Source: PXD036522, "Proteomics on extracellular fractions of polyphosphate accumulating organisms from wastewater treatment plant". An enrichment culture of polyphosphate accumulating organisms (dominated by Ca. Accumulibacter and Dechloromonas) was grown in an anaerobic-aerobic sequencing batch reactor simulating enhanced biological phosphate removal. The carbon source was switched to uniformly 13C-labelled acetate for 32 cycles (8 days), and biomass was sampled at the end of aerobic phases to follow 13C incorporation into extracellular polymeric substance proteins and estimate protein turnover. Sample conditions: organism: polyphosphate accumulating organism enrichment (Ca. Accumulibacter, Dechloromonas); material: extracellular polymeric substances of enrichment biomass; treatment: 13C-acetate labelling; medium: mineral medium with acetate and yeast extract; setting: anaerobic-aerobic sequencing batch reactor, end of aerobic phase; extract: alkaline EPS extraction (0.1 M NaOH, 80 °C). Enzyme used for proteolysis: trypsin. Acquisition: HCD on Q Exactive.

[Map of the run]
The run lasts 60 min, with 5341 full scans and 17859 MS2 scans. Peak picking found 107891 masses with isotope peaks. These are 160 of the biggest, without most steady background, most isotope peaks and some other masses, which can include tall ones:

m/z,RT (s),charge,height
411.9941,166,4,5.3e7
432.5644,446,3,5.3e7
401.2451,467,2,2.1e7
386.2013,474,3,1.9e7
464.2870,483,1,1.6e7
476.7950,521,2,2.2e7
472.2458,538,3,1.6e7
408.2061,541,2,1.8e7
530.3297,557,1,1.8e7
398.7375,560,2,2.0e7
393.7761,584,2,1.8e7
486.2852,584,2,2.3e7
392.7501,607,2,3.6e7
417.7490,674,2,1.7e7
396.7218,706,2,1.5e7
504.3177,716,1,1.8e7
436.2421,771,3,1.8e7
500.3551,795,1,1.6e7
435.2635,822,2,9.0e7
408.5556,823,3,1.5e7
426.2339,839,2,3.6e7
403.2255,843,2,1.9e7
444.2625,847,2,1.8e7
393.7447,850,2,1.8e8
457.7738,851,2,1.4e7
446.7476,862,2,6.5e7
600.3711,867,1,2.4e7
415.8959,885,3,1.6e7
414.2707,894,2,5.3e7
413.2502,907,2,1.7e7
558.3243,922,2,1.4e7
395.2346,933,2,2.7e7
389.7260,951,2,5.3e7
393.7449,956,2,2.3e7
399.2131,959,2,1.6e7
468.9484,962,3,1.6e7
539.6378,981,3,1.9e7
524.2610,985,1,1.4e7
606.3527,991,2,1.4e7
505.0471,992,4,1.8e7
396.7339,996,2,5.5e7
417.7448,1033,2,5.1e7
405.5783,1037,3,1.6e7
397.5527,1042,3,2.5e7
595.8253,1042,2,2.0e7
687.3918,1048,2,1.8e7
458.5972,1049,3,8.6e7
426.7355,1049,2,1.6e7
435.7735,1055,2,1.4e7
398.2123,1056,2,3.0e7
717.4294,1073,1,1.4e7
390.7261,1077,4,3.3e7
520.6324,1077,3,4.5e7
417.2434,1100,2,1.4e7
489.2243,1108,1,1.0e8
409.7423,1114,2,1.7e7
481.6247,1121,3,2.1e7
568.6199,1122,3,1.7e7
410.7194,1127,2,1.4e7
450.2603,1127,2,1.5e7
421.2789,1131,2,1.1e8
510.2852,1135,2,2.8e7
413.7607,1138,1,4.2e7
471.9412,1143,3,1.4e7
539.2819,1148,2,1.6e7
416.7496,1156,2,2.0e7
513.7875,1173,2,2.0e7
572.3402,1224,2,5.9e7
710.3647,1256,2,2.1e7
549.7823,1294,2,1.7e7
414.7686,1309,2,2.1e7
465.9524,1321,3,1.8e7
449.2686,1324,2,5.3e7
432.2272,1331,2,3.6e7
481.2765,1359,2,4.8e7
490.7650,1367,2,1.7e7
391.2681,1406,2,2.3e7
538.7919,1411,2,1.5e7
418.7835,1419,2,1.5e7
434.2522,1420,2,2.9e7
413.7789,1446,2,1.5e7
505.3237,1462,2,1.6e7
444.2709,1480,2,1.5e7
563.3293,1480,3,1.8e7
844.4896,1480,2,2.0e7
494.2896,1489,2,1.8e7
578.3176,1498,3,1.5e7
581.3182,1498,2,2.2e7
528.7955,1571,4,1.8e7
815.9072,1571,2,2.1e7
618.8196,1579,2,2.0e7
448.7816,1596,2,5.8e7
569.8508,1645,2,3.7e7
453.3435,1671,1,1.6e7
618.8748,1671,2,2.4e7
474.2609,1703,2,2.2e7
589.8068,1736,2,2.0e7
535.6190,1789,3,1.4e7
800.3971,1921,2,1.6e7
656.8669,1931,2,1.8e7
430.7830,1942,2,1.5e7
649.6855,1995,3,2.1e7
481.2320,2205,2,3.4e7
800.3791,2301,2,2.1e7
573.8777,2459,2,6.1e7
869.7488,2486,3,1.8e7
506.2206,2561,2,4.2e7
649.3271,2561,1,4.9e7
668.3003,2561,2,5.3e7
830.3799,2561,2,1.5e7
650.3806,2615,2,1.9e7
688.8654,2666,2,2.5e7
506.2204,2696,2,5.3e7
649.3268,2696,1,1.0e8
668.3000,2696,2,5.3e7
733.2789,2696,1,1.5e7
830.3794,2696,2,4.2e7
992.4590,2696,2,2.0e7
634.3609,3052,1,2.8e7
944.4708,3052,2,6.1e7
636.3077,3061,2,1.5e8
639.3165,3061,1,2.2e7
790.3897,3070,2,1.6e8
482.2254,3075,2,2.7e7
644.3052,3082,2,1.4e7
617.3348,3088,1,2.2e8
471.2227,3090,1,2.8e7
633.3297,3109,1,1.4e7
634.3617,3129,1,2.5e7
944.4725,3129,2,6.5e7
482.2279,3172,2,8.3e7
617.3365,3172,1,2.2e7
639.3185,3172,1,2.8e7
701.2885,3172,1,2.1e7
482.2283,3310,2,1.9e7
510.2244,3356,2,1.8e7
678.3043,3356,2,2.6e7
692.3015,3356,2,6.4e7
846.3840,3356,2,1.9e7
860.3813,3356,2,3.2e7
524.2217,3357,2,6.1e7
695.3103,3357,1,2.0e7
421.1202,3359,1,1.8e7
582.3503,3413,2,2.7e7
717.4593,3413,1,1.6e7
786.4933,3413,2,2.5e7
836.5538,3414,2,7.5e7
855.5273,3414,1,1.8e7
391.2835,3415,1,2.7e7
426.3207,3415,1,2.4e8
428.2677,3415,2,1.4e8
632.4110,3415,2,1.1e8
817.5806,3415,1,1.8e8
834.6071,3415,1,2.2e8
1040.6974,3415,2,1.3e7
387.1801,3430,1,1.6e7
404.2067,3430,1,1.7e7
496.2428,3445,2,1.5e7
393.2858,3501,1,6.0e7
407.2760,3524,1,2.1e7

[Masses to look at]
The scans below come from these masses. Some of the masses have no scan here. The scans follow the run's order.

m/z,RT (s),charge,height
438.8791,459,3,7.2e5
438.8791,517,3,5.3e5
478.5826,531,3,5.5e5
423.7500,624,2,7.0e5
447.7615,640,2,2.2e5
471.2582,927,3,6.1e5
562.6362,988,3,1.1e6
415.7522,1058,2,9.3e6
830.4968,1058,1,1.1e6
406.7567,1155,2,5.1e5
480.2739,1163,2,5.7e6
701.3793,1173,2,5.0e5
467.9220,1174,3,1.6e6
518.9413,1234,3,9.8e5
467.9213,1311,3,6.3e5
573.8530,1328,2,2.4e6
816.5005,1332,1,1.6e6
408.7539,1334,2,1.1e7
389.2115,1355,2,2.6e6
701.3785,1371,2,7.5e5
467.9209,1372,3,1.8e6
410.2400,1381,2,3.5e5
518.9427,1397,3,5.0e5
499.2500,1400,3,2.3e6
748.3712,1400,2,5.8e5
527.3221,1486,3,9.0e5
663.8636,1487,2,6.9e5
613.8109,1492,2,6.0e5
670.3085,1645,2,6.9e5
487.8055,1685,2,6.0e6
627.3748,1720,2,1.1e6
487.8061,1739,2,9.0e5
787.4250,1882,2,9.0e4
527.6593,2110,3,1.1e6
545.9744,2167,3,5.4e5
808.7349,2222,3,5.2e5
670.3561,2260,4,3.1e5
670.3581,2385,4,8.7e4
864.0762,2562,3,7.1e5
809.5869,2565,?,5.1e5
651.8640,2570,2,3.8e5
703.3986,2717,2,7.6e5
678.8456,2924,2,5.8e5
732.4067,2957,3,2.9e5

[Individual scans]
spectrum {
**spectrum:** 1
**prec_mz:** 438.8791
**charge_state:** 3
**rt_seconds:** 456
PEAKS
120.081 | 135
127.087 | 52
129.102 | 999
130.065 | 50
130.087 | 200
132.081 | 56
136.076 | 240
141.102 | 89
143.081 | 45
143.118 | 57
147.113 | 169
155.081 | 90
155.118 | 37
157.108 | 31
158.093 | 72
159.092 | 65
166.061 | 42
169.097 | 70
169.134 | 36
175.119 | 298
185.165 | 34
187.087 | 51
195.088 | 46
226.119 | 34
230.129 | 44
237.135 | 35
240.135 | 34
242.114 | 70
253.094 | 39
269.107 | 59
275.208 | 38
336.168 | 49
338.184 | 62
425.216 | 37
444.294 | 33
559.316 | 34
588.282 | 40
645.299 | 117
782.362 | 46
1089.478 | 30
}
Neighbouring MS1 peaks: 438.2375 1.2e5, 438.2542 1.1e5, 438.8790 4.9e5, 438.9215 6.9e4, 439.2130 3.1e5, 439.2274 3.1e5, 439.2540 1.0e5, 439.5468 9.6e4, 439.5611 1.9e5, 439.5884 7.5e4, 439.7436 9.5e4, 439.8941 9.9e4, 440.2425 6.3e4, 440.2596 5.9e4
Ion assignments:
ion	m/z
y1	175.12
y2	338.18
y3	425.22
y4	588.28
y5	645.30
y6	782.36
y9	1089.48
y1-H2O	157.11
y1-NH3	158.09
PGS internal	242.11
Imm-Y	136.08
Plausible peptides: {"KPGSYHGYSYR": "99%"}

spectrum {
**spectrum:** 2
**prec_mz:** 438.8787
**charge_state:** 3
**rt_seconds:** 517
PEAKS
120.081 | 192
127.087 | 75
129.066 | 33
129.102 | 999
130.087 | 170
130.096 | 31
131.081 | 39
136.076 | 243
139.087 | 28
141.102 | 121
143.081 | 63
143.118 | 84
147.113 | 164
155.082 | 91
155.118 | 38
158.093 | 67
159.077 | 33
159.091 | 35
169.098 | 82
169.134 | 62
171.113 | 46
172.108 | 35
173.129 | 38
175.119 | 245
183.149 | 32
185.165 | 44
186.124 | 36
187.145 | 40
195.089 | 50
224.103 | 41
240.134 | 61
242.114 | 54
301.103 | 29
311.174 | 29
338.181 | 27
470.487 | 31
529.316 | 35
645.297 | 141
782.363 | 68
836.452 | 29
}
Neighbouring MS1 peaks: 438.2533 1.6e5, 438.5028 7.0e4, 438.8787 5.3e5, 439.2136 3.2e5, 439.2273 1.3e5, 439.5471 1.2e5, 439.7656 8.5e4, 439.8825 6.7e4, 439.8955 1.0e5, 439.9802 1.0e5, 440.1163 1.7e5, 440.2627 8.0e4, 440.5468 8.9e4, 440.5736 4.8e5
The same precursor as scan 1. Shared peaks include scan 1's y1, y2, y5 and y6.
Ion assignments:
ion	m/z
y1	175.12
y2	338.18
y5	645.30
y6	782.36
y1-NH3	158.09
PGS-H2O internal	224.10
PGS internal	242.11
Imm-Y	136.08
Plausible peptides: {"KPGSYHGYSYR": "90%"}

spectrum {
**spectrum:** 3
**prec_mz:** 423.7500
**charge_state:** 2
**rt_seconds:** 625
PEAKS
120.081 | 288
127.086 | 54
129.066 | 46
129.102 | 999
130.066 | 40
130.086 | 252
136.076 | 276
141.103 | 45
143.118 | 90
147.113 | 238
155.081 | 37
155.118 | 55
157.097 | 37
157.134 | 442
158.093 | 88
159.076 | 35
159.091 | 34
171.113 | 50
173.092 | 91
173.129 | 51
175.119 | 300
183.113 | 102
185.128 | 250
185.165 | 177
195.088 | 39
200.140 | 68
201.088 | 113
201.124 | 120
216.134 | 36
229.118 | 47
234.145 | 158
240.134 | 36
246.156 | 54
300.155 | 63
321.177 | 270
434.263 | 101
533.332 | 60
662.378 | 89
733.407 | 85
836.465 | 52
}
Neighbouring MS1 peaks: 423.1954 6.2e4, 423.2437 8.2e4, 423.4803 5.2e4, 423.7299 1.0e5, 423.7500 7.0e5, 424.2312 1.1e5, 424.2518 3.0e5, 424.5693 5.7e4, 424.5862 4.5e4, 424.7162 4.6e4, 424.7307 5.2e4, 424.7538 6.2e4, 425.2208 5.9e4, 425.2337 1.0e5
Ion assignments:
ion	m/z
y1	147.11
y2	234.15
y3	321.18
y4	434.26
y5	533.33
y6	662.38
y7	733.41
b2	185.13
y1-H2O	129.10
y1-NH3	130.09
y2-H2O	216.13
a2	157.13
AEV internal	300.16
Plausible peptides: {"LAEVISSK": "99%"}

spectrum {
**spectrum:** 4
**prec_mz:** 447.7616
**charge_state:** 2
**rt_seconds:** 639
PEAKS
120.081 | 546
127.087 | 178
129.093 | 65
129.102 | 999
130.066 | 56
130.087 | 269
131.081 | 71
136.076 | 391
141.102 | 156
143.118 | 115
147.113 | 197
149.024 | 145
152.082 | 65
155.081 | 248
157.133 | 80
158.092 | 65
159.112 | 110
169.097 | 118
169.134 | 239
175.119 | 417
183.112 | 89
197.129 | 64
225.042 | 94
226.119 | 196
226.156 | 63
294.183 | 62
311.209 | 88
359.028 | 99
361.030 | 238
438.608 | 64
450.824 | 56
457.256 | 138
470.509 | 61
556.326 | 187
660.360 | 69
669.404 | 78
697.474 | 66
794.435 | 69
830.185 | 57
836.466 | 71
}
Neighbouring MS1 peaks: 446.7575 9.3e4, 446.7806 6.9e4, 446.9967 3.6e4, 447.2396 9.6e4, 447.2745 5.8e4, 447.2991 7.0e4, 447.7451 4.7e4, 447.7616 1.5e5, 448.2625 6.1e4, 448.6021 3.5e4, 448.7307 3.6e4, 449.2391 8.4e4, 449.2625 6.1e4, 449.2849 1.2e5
Ion assignments:
ion	m/z
y1	175.12
y4	457.26
y5	556.33
y6	669.40
b2	155.08
b3	226.12
y1-NH3	158.09
a2	127.09
Plausible peptides: {"GPALVGPQR": "99%"}

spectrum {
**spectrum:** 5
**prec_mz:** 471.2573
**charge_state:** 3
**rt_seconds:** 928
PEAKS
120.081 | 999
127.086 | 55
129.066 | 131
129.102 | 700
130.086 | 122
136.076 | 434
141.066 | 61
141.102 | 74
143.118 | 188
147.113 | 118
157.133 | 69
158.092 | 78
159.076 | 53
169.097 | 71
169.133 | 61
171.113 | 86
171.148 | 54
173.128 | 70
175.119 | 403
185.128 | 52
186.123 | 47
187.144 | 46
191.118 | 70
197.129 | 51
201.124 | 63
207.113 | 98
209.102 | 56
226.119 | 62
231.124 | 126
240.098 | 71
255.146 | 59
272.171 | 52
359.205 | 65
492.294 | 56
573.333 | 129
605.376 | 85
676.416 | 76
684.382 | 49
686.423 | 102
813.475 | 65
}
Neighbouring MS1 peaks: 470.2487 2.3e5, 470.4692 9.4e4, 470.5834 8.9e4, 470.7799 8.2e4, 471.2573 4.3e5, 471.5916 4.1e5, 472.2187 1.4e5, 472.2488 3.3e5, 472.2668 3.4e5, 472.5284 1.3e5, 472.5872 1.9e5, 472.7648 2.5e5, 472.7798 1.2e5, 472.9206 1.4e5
Ion assignments:
ion	m/z
y1	175.12
y4	492.29
y5	605.38
y6	676.42
y7	813.48
y1-NH3	158.09
a2	191.12
Imm-F	120.08
Plausible peptides: {"FADKHHALFLGR": "80%", "something else": "20%"}

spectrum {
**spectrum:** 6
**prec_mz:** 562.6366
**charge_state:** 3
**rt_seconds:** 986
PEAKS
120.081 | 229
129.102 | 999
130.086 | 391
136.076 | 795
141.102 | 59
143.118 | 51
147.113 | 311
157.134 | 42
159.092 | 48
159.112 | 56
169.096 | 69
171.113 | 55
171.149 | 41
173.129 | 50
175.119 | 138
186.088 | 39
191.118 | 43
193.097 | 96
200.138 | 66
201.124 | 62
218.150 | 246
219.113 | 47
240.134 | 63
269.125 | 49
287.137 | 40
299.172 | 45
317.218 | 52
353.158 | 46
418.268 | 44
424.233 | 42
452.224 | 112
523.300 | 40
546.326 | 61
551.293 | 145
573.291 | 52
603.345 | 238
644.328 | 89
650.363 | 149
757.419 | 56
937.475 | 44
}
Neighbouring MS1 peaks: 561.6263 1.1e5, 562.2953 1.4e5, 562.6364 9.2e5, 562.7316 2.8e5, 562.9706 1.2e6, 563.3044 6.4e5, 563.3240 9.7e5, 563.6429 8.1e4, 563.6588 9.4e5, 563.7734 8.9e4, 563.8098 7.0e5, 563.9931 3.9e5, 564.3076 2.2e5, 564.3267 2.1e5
Ion assignments:
ion	m/z
y1	147.11
y2	218.15
y3	317.22
y3²⁺	159.11
y4	418.27
y6	546.33
y7	603.35
y11	937.48
b4	353.16
b5	452.22
b6	551.29
b7	650.36
y1-H2O	129.10
y1-NH3	130.09
y2-H2O	200.14
y2-NH3	201.12
a5	424.23
a6	523.30
VA-CO internal	143.12
VA internal	171.11
GGA internal	186.09
GGAT internal	287.14
Imm-Y	136.08
Plausible peptides: {"ASGHVVVVGGGYGGATVAK": "99%"}

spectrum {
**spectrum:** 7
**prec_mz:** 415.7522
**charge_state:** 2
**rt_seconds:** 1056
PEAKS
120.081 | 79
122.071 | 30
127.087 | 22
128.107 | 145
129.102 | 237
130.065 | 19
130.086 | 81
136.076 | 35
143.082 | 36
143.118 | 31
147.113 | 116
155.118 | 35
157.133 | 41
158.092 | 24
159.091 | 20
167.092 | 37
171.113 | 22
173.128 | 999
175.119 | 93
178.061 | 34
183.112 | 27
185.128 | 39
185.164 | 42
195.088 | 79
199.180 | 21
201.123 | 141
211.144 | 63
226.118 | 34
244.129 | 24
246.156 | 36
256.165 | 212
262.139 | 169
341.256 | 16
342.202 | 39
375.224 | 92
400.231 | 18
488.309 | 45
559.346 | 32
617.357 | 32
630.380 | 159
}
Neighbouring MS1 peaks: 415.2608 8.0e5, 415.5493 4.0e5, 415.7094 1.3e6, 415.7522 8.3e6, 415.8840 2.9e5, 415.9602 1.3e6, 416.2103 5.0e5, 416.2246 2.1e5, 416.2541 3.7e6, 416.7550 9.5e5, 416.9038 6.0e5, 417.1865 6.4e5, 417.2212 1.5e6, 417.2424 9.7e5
Ion assignments:
ion	m/z
y1	147.11
y2	262.14
y3	375.22
y4	488.31
y5	559.35
y6	630.38
b2	201.12
y1-H2O	129.10
y1-NH3	130.09
y2-H2O	244.13
b2-H2O	183.11
a2	173.13
AA internal	143.08
VA-CO internal	143.12
AL-CO internal	157.13
VA internal	171.11
AL internal	185.13
AAL internal	256.17
LLD internal	342.20
Plausible peptides: {"TVAALLDK": "99%"}

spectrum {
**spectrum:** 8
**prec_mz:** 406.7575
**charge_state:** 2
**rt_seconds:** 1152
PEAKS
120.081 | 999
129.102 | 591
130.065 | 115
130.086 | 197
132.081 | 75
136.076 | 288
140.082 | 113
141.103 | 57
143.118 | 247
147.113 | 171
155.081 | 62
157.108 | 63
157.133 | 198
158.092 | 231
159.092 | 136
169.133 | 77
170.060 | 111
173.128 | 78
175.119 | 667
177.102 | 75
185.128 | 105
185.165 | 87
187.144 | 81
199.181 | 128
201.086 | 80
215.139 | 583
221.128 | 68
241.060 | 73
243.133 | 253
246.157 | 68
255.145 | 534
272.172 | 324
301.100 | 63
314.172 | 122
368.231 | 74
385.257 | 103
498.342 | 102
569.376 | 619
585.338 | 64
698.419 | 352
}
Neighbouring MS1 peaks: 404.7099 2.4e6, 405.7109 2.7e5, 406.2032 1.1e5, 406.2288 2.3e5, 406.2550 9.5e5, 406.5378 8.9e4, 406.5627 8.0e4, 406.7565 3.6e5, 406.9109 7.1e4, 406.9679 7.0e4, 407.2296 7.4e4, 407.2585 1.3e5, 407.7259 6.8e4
Ion assignments:
ion	m/z
y1	175.12
y2	272.17
y3	385.26
y4	498.34
y5	569.38
y6	698.42
b2	243.13
b3	314.17
y1-H2O	157.11
y1-NH3	158.09
y2-NH3	255.15
y3-NH3	368.23
a2	215.14
AL-CO internal	157.13
AL internal	185.13
EA internal	201.09
Plausible peptides: {"IEALLPR with an M+1 precursor": "99%"}

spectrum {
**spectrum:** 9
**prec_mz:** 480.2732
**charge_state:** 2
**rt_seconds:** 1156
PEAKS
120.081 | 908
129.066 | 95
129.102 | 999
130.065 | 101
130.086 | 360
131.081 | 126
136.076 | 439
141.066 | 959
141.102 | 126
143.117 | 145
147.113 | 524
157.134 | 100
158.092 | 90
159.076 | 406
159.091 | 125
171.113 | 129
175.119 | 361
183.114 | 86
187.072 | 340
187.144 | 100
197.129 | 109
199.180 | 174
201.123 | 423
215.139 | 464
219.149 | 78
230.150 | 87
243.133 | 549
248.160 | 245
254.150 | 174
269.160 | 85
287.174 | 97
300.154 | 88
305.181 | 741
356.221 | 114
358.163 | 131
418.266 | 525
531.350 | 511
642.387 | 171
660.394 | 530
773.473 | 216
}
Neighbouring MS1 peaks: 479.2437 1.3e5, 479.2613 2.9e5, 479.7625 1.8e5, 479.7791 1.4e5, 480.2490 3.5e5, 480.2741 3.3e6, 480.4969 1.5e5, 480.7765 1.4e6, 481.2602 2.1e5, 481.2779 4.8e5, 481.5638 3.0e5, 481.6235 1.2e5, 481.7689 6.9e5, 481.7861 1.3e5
Ion assignments:
ion	m/z
y1	147.11
y2	248.16
y3	305.18
y4	418.27
y5	531.35
y6	660.39
y7	773.47
b2	187.07
b3	300.15
y1-H2O	129.10
y1-NH3	130.09
y2-H2O	230.15
y3-H2O	287.17
y4-NH3²⁺	201.12
y6-H2O	642.39
a2	159.08
IG-CO internal	143.12
IG internal	171.11
IE-CO internal	215.14
IE internal	243.13
IEI internal	356.22
DIE internal	358.16
Plausible peptides: {"ADIEIIGTK": "99%"}

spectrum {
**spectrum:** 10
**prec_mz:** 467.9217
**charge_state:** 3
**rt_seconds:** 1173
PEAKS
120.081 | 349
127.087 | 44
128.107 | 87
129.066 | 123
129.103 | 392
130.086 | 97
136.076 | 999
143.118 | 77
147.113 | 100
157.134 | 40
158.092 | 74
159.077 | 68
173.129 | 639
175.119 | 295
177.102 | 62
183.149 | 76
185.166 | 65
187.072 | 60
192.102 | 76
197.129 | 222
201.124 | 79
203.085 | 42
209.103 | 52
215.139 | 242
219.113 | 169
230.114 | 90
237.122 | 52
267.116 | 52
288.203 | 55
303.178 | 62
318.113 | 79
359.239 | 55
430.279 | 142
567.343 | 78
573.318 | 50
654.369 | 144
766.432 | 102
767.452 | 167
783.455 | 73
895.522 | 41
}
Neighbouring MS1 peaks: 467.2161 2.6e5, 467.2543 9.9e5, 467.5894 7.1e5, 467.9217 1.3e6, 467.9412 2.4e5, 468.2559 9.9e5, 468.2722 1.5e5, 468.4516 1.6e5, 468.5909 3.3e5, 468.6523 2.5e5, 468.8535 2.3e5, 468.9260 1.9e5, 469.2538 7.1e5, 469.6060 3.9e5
Ion assignments:
ion	m/z
y1	175.12
y2	288.20
y3	359.24
y4	430.28
y5	567.34
y6	654.37
y7	767.45
y8	895.52
y1-NH3	158.09
a2	215.14
Imm-Y	136.08
Plausible peptides: {"EIYTQLSHAALR": "99%"}

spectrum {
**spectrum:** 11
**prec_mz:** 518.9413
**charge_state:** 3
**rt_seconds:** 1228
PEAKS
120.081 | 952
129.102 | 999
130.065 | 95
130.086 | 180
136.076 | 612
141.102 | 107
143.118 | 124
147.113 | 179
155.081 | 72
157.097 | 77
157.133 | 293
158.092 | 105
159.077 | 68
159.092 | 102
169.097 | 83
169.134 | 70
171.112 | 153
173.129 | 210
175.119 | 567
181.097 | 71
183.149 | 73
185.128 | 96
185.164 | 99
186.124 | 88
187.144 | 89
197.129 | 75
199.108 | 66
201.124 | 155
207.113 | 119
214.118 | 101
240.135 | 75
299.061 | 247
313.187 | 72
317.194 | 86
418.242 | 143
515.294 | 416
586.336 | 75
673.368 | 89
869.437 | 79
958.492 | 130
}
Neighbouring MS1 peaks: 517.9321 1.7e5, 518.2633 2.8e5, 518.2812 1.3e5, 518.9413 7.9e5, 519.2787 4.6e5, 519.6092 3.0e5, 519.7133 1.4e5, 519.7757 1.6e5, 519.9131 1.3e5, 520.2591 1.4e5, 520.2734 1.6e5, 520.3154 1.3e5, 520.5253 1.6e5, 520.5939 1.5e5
Ion assignments:
ion	m/z
y1	175.12
y3	317.19
y4	418.24
y5	515.29
y6	586.34
y7	673.37
y1-NH3	158.09
AP-CO internal	141.10
SA internal	159.08
AP internal	169.10
PT-CO internal	171.11
PT-H2O internal	181.10
VN-CO internal	186.12
PT internal	199.11
VN internal	214.12
VNV internal	313.19
Imm-F	120.08
Imm-Y	136.08
Plausible peptides: {"YKVNVMFSAPTAAR": "90%"}

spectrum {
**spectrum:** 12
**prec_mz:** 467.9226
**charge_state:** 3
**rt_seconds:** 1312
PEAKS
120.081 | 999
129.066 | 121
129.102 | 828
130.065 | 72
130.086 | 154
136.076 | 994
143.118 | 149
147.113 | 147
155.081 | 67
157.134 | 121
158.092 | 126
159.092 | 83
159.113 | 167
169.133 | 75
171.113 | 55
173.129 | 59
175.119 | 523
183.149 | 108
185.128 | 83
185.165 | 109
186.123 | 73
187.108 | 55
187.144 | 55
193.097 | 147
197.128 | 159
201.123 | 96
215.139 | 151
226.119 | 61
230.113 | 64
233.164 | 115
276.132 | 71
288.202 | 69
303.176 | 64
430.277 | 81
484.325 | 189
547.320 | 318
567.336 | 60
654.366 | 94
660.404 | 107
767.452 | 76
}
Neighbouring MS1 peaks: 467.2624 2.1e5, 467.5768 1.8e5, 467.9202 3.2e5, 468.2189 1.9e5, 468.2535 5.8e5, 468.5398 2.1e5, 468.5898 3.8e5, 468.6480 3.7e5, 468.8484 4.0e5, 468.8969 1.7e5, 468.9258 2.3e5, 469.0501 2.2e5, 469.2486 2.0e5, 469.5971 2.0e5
The same precursor as scan 10, but 2 min later. Shared peaks include scan 10's y1, y2, y4, y5, y6 and y7.
Ion assignments:
ion	m/z
y1	175.12
y2	288.20
y4	430.28
y5	567.34
y6	654.37
y7	767.45
y1-NH3	158.09
a2	215.14
Imm-Y	136.08
Plausible peptides: {"EIYTQLSHAALR": "99%"}

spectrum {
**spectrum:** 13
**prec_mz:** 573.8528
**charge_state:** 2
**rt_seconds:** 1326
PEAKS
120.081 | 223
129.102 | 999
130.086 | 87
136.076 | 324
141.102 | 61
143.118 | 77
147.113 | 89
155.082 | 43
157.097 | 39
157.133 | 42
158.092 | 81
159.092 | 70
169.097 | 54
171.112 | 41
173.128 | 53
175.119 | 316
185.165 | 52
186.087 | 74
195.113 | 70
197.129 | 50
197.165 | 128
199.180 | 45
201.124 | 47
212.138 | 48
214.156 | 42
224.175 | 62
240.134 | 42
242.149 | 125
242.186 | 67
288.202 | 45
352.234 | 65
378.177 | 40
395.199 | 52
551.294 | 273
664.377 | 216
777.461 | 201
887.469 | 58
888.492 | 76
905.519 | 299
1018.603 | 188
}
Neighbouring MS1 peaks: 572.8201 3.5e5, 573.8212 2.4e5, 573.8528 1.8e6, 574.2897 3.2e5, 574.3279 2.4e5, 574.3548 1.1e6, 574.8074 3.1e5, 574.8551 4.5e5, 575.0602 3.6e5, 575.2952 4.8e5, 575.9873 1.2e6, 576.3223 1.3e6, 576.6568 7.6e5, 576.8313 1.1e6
Ion assignments:
ion	m/z
y1	175.12
y3	395.20
y5	551.29
y6	664.38
y7	777.46
y8	905.52
y9	1018.60
b2	242.19
y1-NH3	158.09
y3-NH3	378.18
y8-NH3	888.49
b2-H2O	224.18
b3-H2O	352.23
GV-CO internal	129.10
IG-CO internal	143.12
GV internal	157.10
IG internal	171.11
LQ-CO internal	214.16
LQ internal	242.15
Imm-Y	136.08
Plausible peptides: {"KLQLIGVGYR": "99%"}

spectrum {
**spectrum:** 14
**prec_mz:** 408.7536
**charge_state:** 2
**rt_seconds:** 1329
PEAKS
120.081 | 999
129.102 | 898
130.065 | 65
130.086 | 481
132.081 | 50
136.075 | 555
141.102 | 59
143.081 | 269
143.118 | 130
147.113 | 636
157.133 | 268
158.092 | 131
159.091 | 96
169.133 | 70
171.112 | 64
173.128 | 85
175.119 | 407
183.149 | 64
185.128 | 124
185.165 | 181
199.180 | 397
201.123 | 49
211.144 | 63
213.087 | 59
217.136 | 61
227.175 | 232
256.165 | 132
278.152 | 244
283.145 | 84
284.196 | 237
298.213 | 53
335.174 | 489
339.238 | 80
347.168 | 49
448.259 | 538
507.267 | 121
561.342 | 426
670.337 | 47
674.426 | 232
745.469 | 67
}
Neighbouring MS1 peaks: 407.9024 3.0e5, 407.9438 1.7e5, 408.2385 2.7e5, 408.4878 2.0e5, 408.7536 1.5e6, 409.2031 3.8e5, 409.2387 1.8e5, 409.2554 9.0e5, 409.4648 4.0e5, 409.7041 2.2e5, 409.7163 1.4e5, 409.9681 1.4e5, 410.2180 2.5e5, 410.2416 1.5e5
Ion assignments:
ion	m/z
y1	147.11
y2	278.15
y3	335.17
y4	448.26
y5	561.34
y6	674.43
y7	745.47
b2	143.08
b3	256.17
y1-H2O	129.10
y1-NH3	130.09
LLG internal	284.20
AIL internal	298.21
Plausible peptides: {"AAILLGMK": "99%"}

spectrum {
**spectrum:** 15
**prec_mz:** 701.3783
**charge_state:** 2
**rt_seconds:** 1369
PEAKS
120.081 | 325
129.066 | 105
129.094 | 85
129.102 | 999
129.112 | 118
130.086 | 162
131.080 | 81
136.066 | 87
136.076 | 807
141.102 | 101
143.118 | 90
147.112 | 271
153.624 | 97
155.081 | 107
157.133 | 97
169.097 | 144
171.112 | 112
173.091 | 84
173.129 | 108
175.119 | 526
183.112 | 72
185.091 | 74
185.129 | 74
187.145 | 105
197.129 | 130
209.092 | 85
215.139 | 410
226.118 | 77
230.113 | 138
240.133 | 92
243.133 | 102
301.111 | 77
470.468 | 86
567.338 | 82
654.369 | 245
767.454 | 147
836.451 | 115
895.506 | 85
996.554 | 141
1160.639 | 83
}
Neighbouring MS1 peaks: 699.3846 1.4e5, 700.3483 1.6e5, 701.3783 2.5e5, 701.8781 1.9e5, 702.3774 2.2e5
The same neutral mass as scan 10, in a different charge state, but 3 min later. Shared peaks include scan 10's y1, y5, y6, y7 and y8.
Ion assignments:
ion	m/z
y1	175.12
y5	567.34
y6	654.37
y7	767.45
y8	895.51
y9	996.55
b2	243.13
a2	215.14
Imm-R	129.11
Imm-Y	136.08
Plausible peptides: {"EIYTQLSHAALR": "99%"}

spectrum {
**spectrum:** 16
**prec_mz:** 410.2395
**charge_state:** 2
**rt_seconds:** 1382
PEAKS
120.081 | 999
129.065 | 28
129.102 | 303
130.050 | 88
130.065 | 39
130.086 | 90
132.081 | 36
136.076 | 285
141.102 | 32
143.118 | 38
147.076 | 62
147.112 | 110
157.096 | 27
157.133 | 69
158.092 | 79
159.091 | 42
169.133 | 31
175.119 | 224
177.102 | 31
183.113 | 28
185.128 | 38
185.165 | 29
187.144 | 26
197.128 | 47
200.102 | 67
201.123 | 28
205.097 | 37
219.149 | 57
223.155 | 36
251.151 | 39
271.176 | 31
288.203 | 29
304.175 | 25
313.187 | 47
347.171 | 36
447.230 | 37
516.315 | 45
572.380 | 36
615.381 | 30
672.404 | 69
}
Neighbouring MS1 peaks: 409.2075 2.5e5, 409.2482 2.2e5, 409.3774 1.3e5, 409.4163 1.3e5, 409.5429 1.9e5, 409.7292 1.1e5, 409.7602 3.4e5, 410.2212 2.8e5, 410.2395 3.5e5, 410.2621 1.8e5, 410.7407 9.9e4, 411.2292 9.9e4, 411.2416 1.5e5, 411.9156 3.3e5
Ion assignments:
ion	m/z
y1	175.12
y5	615.38
y6	672.40
b2	205.10
b5	516.32
y1-NH3	158.09
a2	177.10
GV-CO internal	129.10
GV internal	157.10
Imm-F	120.08
Plausible peptides: {"FGVIVER": "95%"}

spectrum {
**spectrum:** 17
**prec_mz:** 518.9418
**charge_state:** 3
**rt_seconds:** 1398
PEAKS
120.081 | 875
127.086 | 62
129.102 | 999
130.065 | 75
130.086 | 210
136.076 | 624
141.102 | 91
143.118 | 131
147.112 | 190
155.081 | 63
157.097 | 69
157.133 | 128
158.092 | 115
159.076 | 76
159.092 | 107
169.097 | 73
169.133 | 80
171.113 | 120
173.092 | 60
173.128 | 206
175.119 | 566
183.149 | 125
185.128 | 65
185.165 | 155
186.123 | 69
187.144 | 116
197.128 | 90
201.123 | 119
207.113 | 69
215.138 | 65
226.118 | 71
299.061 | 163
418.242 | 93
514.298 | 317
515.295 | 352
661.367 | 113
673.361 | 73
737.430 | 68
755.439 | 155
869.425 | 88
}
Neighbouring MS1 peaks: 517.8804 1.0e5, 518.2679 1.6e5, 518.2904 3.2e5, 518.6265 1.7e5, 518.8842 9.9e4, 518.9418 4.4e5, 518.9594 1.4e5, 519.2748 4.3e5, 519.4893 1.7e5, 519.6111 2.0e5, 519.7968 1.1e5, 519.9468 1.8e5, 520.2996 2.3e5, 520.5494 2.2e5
The same precursor as scan 11, but 3 min later. The peaks in common include that scan's y1, y4, y5 and y7.
Ion assignments:
ion	m/z
y1	175.12
y4	418.24
y5	515.30
y7	673.36
y1-NH3	158.09
Imm-F	120.08
Imm-Y	136.08
Plausible peptides: {"YKVNVMFSAPTAAR": "90%"}

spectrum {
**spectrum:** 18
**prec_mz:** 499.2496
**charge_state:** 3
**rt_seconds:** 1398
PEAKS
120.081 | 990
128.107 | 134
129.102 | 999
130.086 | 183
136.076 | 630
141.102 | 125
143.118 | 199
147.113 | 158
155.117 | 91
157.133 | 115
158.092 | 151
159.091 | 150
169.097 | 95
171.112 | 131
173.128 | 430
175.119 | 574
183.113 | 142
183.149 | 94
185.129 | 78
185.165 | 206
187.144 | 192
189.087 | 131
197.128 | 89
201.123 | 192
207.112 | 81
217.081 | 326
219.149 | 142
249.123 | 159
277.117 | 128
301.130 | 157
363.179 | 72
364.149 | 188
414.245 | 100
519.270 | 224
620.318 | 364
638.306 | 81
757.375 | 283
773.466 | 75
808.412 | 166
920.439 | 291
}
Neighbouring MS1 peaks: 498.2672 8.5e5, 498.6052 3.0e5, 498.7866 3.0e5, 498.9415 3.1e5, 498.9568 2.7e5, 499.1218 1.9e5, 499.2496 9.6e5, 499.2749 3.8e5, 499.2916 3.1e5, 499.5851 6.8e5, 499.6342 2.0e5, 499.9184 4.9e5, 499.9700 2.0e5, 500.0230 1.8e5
Ion assignments:
ion	m/z
y1	175.12
y3	363.18
y5	519.27
y6	620.32
y7	757.38
y8	920.44
b2	201.12
y1-NH3	158.09
b2-H2O	183.11
a2	173.13
SE-CO internal	189.09
SE internal	217.08
EF-CO internal	249.12
EF internal	277.12
YH internal	301.13
SEF internal	364.15
Imm-F	120.08
Imm-Y	136.08
Plausible peptides: {"LSEFVYHTGVGMR": "99%"}

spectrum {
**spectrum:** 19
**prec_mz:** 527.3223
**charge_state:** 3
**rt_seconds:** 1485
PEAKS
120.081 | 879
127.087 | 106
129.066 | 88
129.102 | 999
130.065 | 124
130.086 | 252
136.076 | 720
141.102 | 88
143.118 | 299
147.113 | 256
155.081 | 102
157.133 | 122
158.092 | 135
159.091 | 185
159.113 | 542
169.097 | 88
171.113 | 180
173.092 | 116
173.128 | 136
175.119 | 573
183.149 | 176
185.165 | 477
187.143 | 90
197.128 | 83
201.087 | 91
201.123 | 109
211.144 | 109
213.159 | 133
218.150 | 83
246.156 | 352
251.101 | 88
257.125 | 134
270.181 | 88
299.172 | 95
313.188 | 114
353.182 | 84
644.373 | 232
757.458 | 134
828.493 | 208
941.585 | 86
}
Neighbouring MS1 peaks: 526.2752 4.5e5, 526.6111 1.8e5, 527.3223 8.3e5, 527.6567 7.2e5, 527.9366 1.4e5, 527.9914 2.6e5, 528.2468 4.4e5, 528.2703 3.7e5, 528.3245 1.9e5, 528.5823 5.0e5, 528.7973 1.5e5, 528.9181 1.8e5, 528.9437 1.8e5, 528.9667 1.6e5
Ion assignments:
ion	m/z
y1	147.11
y2	218.15
y7	644.37
y8	757.46
y9	828.49
y10	941.59
b2	213.16
b3	270.18
y1-H2O	129.10
y1-NH3	130.09
y2-NH3	201.12
a2	185.17
GIQ internal	299.17
QIA internal	313.19
Plausible peptides: {"VLGIQQIAIGGPSKAK": "99%"}

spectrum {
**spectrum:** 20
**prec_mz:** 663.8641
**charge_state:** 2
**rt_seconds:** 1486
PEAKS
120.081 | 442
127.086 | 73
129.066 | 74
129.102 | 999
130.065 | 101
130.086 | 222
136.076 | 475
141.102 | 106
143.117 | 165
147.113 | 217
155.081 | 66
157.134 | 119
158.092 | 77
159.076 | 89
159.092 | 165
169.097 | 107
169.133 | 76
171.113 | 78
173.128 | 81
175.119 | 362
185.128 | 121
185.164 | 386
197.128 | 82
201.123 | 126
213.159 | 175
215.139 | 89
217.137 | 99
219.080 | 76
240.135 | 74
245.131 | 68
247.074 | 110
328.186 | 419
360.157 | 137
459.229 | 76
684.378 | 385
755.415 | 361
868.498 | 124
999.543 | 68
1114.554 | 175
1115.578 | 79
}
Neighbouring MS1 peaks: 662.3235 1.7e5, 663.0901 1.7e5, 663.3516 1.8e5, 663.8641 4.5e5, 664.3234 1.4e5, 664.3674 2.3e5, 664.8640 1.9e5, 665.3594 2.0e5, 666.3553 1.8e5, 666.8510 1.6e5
Ion assignments:
ion	m/z
y1	175.12
y7	684.38
y8	755.42
y9	868.50
y10	999.54
b2	213.16
b3	328.19
b4	459.23
y1-NH3	158.09
a2	185.16
IDM internal	360.16
Plausible peptides: {"VIDMIAPVGAGQR": "99%"}

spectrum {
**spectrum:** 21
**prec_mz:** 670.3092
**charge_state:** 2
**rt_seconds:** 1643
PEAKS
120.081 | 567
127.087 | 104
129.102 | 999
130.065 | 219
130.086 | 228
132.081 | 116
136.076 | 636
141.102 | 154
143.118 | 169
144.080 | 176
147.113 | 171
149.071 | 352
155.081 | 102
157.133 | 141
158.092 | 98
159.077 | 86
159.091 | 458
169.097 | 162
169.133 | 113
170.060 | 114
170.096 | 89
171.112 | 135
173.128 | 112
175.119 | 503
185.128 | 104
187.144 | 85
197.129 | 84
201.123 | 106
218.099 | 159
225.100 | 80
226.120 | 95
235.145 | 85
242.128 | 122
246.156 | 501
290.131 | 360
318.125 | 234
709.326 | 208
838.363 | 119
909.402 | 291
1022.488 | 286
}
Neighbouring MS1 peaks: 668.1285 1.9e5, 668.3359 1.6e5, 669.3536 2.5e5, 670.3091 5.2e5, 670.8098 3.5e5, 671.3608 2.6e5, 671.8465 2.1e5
Ion assignments:
ion	m/z
y1	175.12
y2	246.16
y6	709.33
y7	838.36
y8	909.40
y9	1022.49
b2	318.13
y1-NH3	158.09
a2	290.13
IA-CO internal	157.13
IA internal	185.13
Imm-Y	136.08
Imm-W	159.09
Plausible peptides: {"WMIAEGYQDAR": "99%"}

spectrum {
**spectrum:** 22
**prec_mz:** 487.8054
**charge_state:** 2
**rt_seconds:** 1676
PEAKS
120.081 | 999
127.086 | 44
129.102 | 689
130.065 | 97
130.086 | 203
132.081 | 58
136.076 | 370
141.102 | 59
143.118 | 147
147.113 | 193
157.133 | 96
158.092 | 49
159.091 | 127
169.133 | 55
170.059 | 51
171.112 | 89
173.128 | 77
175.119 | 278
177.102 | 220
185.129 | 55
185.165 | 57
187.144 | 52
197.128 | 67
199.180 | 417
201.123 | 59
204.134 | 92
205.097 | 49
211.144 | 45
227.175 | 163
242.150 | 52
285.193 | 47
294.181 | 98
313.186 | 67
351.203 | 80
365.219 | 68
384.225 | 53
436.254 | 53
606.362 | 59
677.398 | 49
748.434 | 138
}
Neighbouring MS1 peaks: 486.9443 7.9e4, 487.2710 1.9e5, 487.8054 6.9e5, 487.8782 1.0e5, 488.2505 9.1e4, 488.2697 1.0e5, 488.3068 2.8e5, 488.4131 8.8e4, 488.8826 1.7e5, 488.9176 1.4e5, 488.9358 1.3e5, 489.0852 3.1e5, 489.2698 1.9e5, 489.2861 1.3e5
Ion assignments:
ion	m/z
y1	147.11
y2	294.18
y3	365.22
y4	436.25
y6	606.36
y7	677.40
y8	748.43
b2	227.18
y1-H2O	129.10
y1-NH3	130.09
a2	199.18
GI-CO internal	143.12
LA-CO internal	157.13
GI internal	171.11
LA internal	185.13
AGI internal	242.15
LAAG internal	313.19
Imm-F	120.08
Plausible peptides: {"LLAAGIAAFK": "99%"}

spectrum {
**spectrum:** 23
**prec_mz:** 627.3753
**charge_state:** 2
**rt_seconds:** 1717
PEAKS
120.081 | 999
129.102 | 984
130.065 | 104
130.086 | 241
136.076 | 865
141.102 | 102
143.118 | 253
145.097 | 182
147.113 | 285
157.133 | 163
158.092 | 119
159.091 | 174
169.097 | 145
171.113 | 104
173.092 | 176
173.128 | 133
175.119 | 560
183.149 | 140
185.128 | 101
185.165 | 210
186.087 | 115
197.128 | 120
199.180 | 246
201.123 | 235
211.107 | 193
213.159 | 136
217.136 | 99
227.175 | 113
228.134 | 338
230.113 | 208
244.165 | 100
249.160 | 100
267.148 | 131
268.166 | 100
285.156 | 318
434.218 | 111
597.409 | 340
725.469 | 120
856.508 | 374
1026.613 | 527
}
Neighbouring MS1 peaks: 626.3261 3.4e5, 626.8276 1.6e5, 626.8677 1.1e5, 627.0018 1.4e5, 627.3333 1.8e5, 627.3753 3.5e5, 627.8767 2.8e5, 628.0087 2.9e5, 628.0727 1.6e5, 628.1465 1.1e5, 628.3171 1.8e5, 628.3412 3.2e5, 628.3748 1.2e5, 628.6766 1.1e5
Ion assignments:
ion	m/z
y1	175.12
y5	597.41
y6	725.47
y7	856.51
y9	1026.61
b2	228.13
b3	285.16
y1-NH3	158.09
b2-NH3	211.11
b3-H2O	267.15
Plausible peptides: {"VQGIMQPILVR": "99%"}

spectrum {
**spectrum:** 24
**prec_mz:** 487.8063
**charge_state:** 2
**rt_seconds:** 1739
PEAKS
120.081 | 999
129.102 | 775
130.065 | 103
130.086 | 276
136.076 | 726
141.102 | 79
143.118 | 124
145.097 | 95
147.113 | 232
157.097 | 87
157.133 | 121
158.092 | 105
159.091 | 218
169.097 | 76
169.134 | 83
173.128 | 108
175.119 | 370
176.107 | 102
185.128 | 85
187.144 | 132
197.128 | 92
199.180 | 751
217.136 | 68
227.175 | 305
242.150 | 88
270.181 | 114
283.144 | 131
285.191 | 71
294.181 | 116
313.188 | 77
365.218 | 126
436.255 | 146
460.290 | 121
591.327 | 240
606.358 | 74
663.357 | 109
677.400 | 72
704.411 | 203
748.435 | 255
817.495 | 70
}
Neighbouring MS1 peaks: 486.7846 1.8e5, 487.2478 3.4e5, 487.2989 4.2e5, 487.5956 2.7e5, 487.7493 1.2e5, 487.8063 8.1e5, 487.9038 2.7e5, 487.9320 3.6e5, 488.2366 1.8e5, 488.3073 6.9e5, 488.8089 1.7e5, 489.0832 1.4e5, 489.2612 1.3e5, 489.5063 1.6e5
The same precursor as scan 22. Shared peaks include scan 22's b2, y1, y2, y3, y4, y6, y7 and y8.
Ion assignments:
ion	m/z
y1	147.11
y2	294.18
y3	365.22
y4	436.26
y6	606.36
y7	677.40
y8	748.44
b2	227.18
y1-H2O	129.10
y1-NH3	130.09
a2	199.18
LA-CO internal	157.13
LA internal	185.13
AGI internal	242.15
LAAG internal	313.19
Imm-F	120.08
Plausible peptides: {"LLAAGIAAFK": "99%"}

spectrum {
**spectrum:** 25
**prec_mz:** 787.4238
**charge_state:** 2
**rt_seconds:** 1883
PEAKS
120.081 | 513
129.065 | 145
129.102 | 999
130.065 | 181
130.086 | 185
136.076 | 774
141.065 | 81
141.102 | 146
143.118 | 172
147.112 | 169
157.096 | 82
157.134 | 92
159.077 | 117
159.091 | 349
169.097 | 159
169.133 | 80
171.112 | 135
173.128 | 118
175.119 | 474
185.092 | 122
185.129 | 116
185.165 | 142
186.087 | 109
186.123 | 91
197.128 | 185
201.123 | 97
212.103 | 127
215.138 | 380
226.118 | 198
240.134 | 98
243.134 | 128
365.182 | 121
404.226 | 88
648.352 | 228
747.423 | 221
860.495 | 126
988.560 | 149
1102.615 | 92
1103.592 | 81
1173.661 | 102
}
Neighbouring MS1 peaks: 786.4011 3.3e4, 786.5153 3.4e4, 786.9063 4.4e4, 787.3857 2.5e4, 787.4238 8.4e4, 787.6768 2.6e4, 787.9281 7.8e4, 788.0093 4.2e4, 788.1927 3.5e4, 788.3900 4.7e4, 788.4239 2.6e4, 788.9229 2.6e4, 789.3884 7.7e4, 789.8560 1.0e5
Ion assignments:
ion	m/z
y1	175.12
y3	404.23
y5	648.35
y6	747.42
y7	860.50
y8	988.56
y9	1102.62
y10	1173.66
b2	243.13
a2	215.14
Plausible peptides: {"EIASANQLVMLTQR": "99%"}

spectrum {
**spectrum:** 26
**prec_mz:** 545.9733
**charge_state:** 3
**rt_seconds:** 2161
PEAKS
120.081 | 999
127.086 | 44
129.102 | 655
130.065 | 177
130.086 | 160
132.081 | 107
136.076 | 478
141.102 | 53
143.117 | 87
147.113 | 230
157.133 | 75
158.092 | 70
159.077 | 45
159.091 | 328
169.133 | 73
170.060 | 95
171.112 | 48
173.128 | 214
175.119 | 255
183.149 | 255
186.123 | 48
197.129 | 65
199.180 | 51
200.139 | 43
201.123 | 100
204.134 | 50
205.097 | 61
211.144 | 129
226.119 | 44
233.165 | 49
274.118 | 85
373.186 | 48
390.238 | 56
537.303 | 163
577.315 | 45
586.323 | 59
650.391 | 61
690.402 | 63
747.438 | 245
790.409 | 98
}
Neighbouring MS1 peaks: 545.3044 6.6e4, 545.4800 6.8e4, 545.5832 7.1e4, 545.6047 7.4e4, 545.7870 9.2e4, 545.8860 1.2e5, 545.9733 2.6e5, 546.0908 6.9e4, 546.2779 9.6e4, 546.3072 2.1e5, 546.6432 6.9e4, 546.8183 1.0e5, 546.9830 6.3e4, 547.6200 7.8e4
Ion assignments:
ion	m/z
y1	147.11
y4	390.24
y5	537.30
y6	650.39
y7	747.44
b2	200.14
b6	586.32
b8	790.41
y1-H2O	129.10
y1-NH3	130.09
b3-H2O²⁺	120.08
Plausible peptides: {"KAGESIFGVPIFGSVK": "99%"}

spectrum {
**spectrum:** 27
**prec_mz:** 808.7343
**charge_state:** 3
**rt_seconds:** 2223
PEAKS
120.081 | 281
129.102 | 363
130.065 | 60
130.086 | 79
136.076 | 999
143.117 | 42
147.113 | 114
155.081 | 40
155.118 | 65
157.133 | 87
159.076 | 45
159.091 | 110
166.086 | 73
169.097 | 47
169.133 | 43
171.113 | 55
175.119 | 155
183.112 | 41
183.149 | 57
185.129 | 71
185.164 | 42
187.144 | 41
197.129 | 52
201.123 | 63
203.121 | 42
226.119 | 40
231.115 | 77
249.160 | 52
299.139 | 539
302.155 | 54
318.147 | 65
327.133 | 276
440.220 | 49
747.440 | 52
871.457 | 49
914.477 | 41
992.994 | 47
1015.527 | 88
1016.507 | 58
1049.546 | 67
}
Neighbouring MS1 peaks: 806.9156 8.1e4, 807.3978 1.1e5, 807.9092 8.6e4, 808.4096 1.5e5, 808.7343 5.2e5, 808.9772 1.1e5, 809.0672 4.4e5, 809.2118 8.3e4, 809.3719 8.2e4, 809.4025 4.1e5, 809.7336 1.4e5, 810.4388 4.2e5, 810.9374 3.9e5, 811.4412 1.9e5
Ion assignments:
ion	m/z
y1	175.12
y8	914.48
y9	1015.53
y16²⁺	871.46
y19²⁺	992.99
y20²⁺	1049.55
b2	327.13
b3	440.22
a2	299.14
LA-CO internal	157.13
TG internal	159.08
LA internal	185.13
Imm-F	120.08
Imm-Y	136.08
Plausible peptides: {"YYLAGDGAIRDVN[+0.9840]TGYFTITGR": "75%", "something else": "25%"}

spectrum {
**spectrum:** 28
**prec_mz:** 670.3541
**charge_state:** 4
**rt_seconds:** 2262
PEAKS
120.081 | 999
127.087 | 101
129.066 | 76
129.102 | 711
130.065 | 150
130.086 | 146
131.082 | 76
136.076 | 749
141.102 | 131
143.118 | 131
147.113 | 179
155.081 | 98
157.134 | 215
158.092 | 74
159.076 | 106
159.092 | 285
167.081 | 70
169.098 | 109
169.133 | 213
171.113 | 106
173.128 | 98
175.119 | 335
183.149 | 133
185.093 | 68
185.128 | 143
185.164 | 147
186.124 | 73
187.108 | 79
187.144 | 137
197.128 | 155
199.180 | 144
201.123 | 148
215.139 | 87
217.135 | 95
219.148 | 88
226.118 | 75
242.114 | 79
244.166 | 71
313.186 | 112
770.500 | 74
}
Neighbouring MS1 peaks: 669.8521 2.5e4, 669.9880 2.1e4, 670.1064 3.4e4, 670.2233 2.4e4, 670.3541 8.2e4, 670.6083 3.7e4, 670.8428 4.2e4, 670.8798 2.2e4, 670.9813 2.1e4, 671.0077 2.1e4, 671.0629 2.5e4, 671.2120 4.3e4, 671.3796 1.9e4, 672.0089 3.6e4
Ion assignments: none
Plausible peptides: no confident match

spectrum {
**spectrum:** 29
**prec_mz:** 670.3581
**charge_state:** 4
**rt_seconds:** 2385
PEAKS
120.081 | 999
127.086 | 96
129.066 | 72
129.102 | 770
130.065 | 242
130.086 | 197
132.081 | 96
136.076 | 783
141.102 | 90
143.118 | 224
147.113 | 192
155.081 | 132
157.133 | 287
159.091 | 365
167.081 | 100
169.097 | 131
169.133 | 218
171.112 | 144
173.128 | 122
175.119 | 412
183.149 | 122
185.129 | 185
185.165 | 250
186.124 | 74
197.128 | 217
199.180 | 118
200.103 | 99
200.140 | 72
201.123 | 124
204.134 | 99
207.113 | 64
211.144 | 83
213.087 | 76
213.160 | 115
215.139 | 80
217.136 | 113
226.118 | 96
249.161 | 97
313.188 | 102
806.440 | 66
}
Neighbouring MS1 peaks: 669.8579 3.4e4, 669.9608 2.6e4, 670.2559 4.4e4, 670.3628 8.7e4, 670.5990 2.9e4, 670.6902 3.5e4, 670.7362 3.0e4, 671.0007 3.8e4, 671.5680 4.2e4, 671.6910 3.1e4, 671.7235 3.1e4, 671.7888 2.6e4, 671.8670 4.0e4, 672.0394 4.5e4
Ion assignments:
ion	m/z
y1	147.11
y2	204.13
y8	806.44
b2	185.13
b3	313.19
y1-H2O	129.10
y1-NH3	130.09
y2-H2O	186.12
a2	157.13
Imm-F	120.08
Imm-Y	136.08
Plausible peptides: {"LAQMPGYVAHDVAHAPVIAAFAELGK with an M+2 precursor": "60%", "something else": "40%"}

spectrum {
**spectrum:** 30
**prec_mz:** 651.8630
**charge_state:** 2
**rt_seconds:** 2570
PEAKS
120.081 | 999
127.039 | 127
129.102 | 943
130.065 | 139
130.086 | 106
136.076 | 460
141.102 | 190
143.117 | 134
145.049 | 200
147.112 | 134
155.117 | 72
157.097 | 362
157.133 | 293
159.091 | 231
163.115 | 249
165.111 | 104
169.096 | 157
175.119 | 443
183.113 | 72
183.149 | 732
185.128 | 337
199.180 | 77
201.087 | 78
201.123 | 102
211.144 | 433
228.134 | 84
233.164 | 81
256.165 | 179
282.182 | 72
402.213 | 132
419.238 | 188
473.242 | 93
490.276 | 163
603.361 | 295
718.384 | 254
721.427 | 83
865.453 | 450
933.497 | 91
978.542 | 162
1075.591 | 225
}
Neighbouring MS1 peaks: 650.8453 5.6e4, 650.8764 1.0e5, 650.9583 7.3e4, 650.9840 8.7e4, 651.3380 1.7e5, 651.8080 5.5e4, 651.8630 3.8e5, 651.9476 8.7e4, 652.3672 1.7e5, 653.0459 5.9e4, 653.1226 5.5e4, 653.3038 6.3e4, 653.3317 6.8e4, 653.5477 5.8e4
Ion assignments:
ion	m/z
y1	175.12
y3	419.24
y4	490.28
y5	603.36
y6	718.38
y7	865.45
y8	978.54
y9	1075.59
b2	157.10
b3	228.13
y3-NH3	402.21
a2	129.10
AP-CO internal	141.10
LA-CO internal	157.13
AP internal	169.10
PL-CO internal	183.15
LA internal	185.13
PL internal	211.14
APL internal	282.18
PLFD internal	473.24
Imm-F	120.08
Plausible peptides: {"GVAPLFDLAPFR": "99%"}

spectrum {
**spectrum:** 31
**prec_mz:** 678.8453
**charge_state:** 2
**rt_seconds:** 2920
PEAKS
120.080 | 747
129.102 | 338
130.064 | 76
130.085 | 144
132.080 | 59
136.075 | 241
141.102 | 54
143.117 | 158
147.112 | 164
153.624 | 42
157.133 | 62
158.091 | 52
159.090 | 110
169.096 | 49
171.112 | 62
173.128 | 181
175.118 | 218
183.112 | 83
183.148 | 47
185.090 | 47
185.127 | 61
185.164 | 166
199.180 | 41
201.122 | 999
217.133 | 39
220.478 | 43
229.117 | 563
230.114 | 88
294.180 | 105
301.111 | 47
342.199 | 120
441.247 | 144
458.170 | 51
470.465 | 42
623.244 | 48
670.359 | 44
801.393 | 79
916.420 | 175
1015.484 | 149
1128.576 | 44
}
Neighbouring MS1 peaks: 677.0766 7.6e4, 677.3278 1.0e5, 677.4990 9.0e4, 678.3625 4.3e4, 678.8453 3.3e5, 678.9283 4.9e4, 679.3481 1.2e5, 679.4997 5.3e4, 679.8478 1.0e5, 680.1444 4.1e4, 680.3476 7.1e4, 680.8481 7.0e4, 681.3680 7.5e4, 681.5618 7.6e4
Ion assignments:
ion	m/z
y1	147.11
y2	294.18
y3	441.25
y5	670.36
y6	801.39
y7	916.42
y8	1015.48
y9	1128.58
b2	229.12
b3	342.20
y1-H2O	129.10
y1-NH3	130.09
a2	201.12
TQ internal	230.11
Imm-F	120.08
Plausible peptides: {"DLIVDMTQFFK": "99%"}

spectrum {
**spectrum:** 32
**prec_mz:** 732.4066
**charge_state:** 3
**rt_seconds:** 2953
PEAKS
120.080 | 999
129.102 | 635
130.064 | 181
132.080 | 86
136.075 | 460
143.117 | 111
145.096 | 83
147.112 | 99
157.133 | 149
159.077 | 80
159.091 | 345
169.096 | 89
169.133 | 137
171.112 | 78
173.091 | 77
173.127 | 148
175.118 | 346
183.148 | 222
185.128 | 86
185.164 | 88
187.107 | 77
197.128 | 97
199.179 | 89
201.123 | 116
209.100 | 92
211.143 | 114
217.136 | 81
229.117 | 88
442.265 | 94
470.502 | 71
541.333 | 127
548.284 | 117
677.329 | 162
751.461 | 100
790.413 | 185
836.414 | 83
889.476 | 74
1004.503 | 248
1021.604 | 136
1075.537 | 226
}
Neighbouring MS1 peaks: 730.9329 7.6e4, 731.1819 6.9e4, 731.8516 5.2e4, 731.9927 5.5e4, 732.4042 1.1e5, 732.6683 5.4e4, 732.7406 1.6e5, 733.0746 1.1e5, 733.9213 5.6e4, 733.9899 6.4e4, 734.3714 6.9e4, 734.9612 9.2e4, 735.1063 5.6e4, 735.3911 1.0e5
Ion assignments:
ion	m/z
y1	175.12
y4	548.28
y5	677.33
y6	790.41
y7	889.48
y8	1004.50
y9	1075.54
b4	442.27
b5	541.33
b7	751.46
b10	1021.60
b2-NH3	211.14
Plausible peptides: {"VKVDVPIVGNVADVLEEMLR": "99%"}

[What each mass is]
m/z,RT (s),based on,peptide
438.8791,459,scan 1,KPGSYHGYSYR
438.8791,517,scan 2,KPGSYHGYSYR
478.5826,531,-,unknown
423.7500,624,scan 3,LAEVISSK
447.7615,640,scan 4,GPALVGPQR
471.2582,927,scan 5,FADKHHALFLGR (uncertain)
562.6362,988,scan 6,ASGHVVVVGGGYGGATVAK
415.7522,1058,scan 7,TVAALLDK
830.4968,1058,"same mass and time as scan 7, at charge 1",TVAALLDK
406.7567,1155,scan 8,IEALLPR with an M+1 precursor
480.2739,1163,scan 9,ADIEIIGTK
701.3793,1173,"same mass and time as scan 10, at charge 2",EIYTQLSHAALR
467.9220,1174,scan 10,EIYTQLSHAALR
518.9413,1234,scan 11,YKVNVMFSAPTAAR
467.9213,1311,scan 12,EIYTQLSHAALR
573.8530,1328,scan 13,KLQLIGVGYR
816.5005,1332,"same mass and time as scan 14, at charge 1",AAILLGMK
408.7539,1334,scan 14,AAILLGMK
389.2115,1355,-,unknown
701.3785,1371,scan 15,EIYTQLSHAALR
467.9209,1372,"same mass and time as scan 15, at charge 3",EIYTQLSHAALR
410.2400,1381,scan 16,FGVIVER
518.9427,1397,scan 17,YKVNVMFSAPTAAR
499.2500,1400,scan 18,LSEFVYHTGVGMR
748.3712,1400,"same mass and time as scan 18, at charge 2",LSEFVYHTGVGMR
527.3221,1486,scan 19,VLGIQQIAIGGPSKAK
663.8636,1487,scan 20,VIDMIAPVGAGQR
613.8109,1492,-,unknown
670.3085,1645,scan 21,WMIAEGYQDAR
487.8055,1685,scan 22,LLAAGIAAFK
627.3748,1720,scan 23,VQGIMQPILVR
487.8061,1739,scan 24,LLAAGIAAFK
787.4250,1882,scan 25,EIASANQLVMLTQR
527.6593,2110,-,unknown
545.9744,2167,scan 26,KAGESIFGVPIFGSVK
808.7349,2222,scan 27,YYLAGDGAIRDVN[+0.9840]TGYFTITGR (uncertain)
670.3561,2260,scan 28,unknown
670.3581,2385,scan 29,LAQMPGYVAHDVAHAPVIAAFAELGK with an M+2 precursor (uncertain)
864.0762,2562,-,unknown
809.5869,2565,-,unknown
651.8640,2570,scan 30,GVAPLFDLAPFR
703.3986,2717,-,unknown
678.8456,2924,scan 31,DLIVDMTQFFK
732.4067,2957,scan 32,VKVDVPIVGNVADVLEEMLR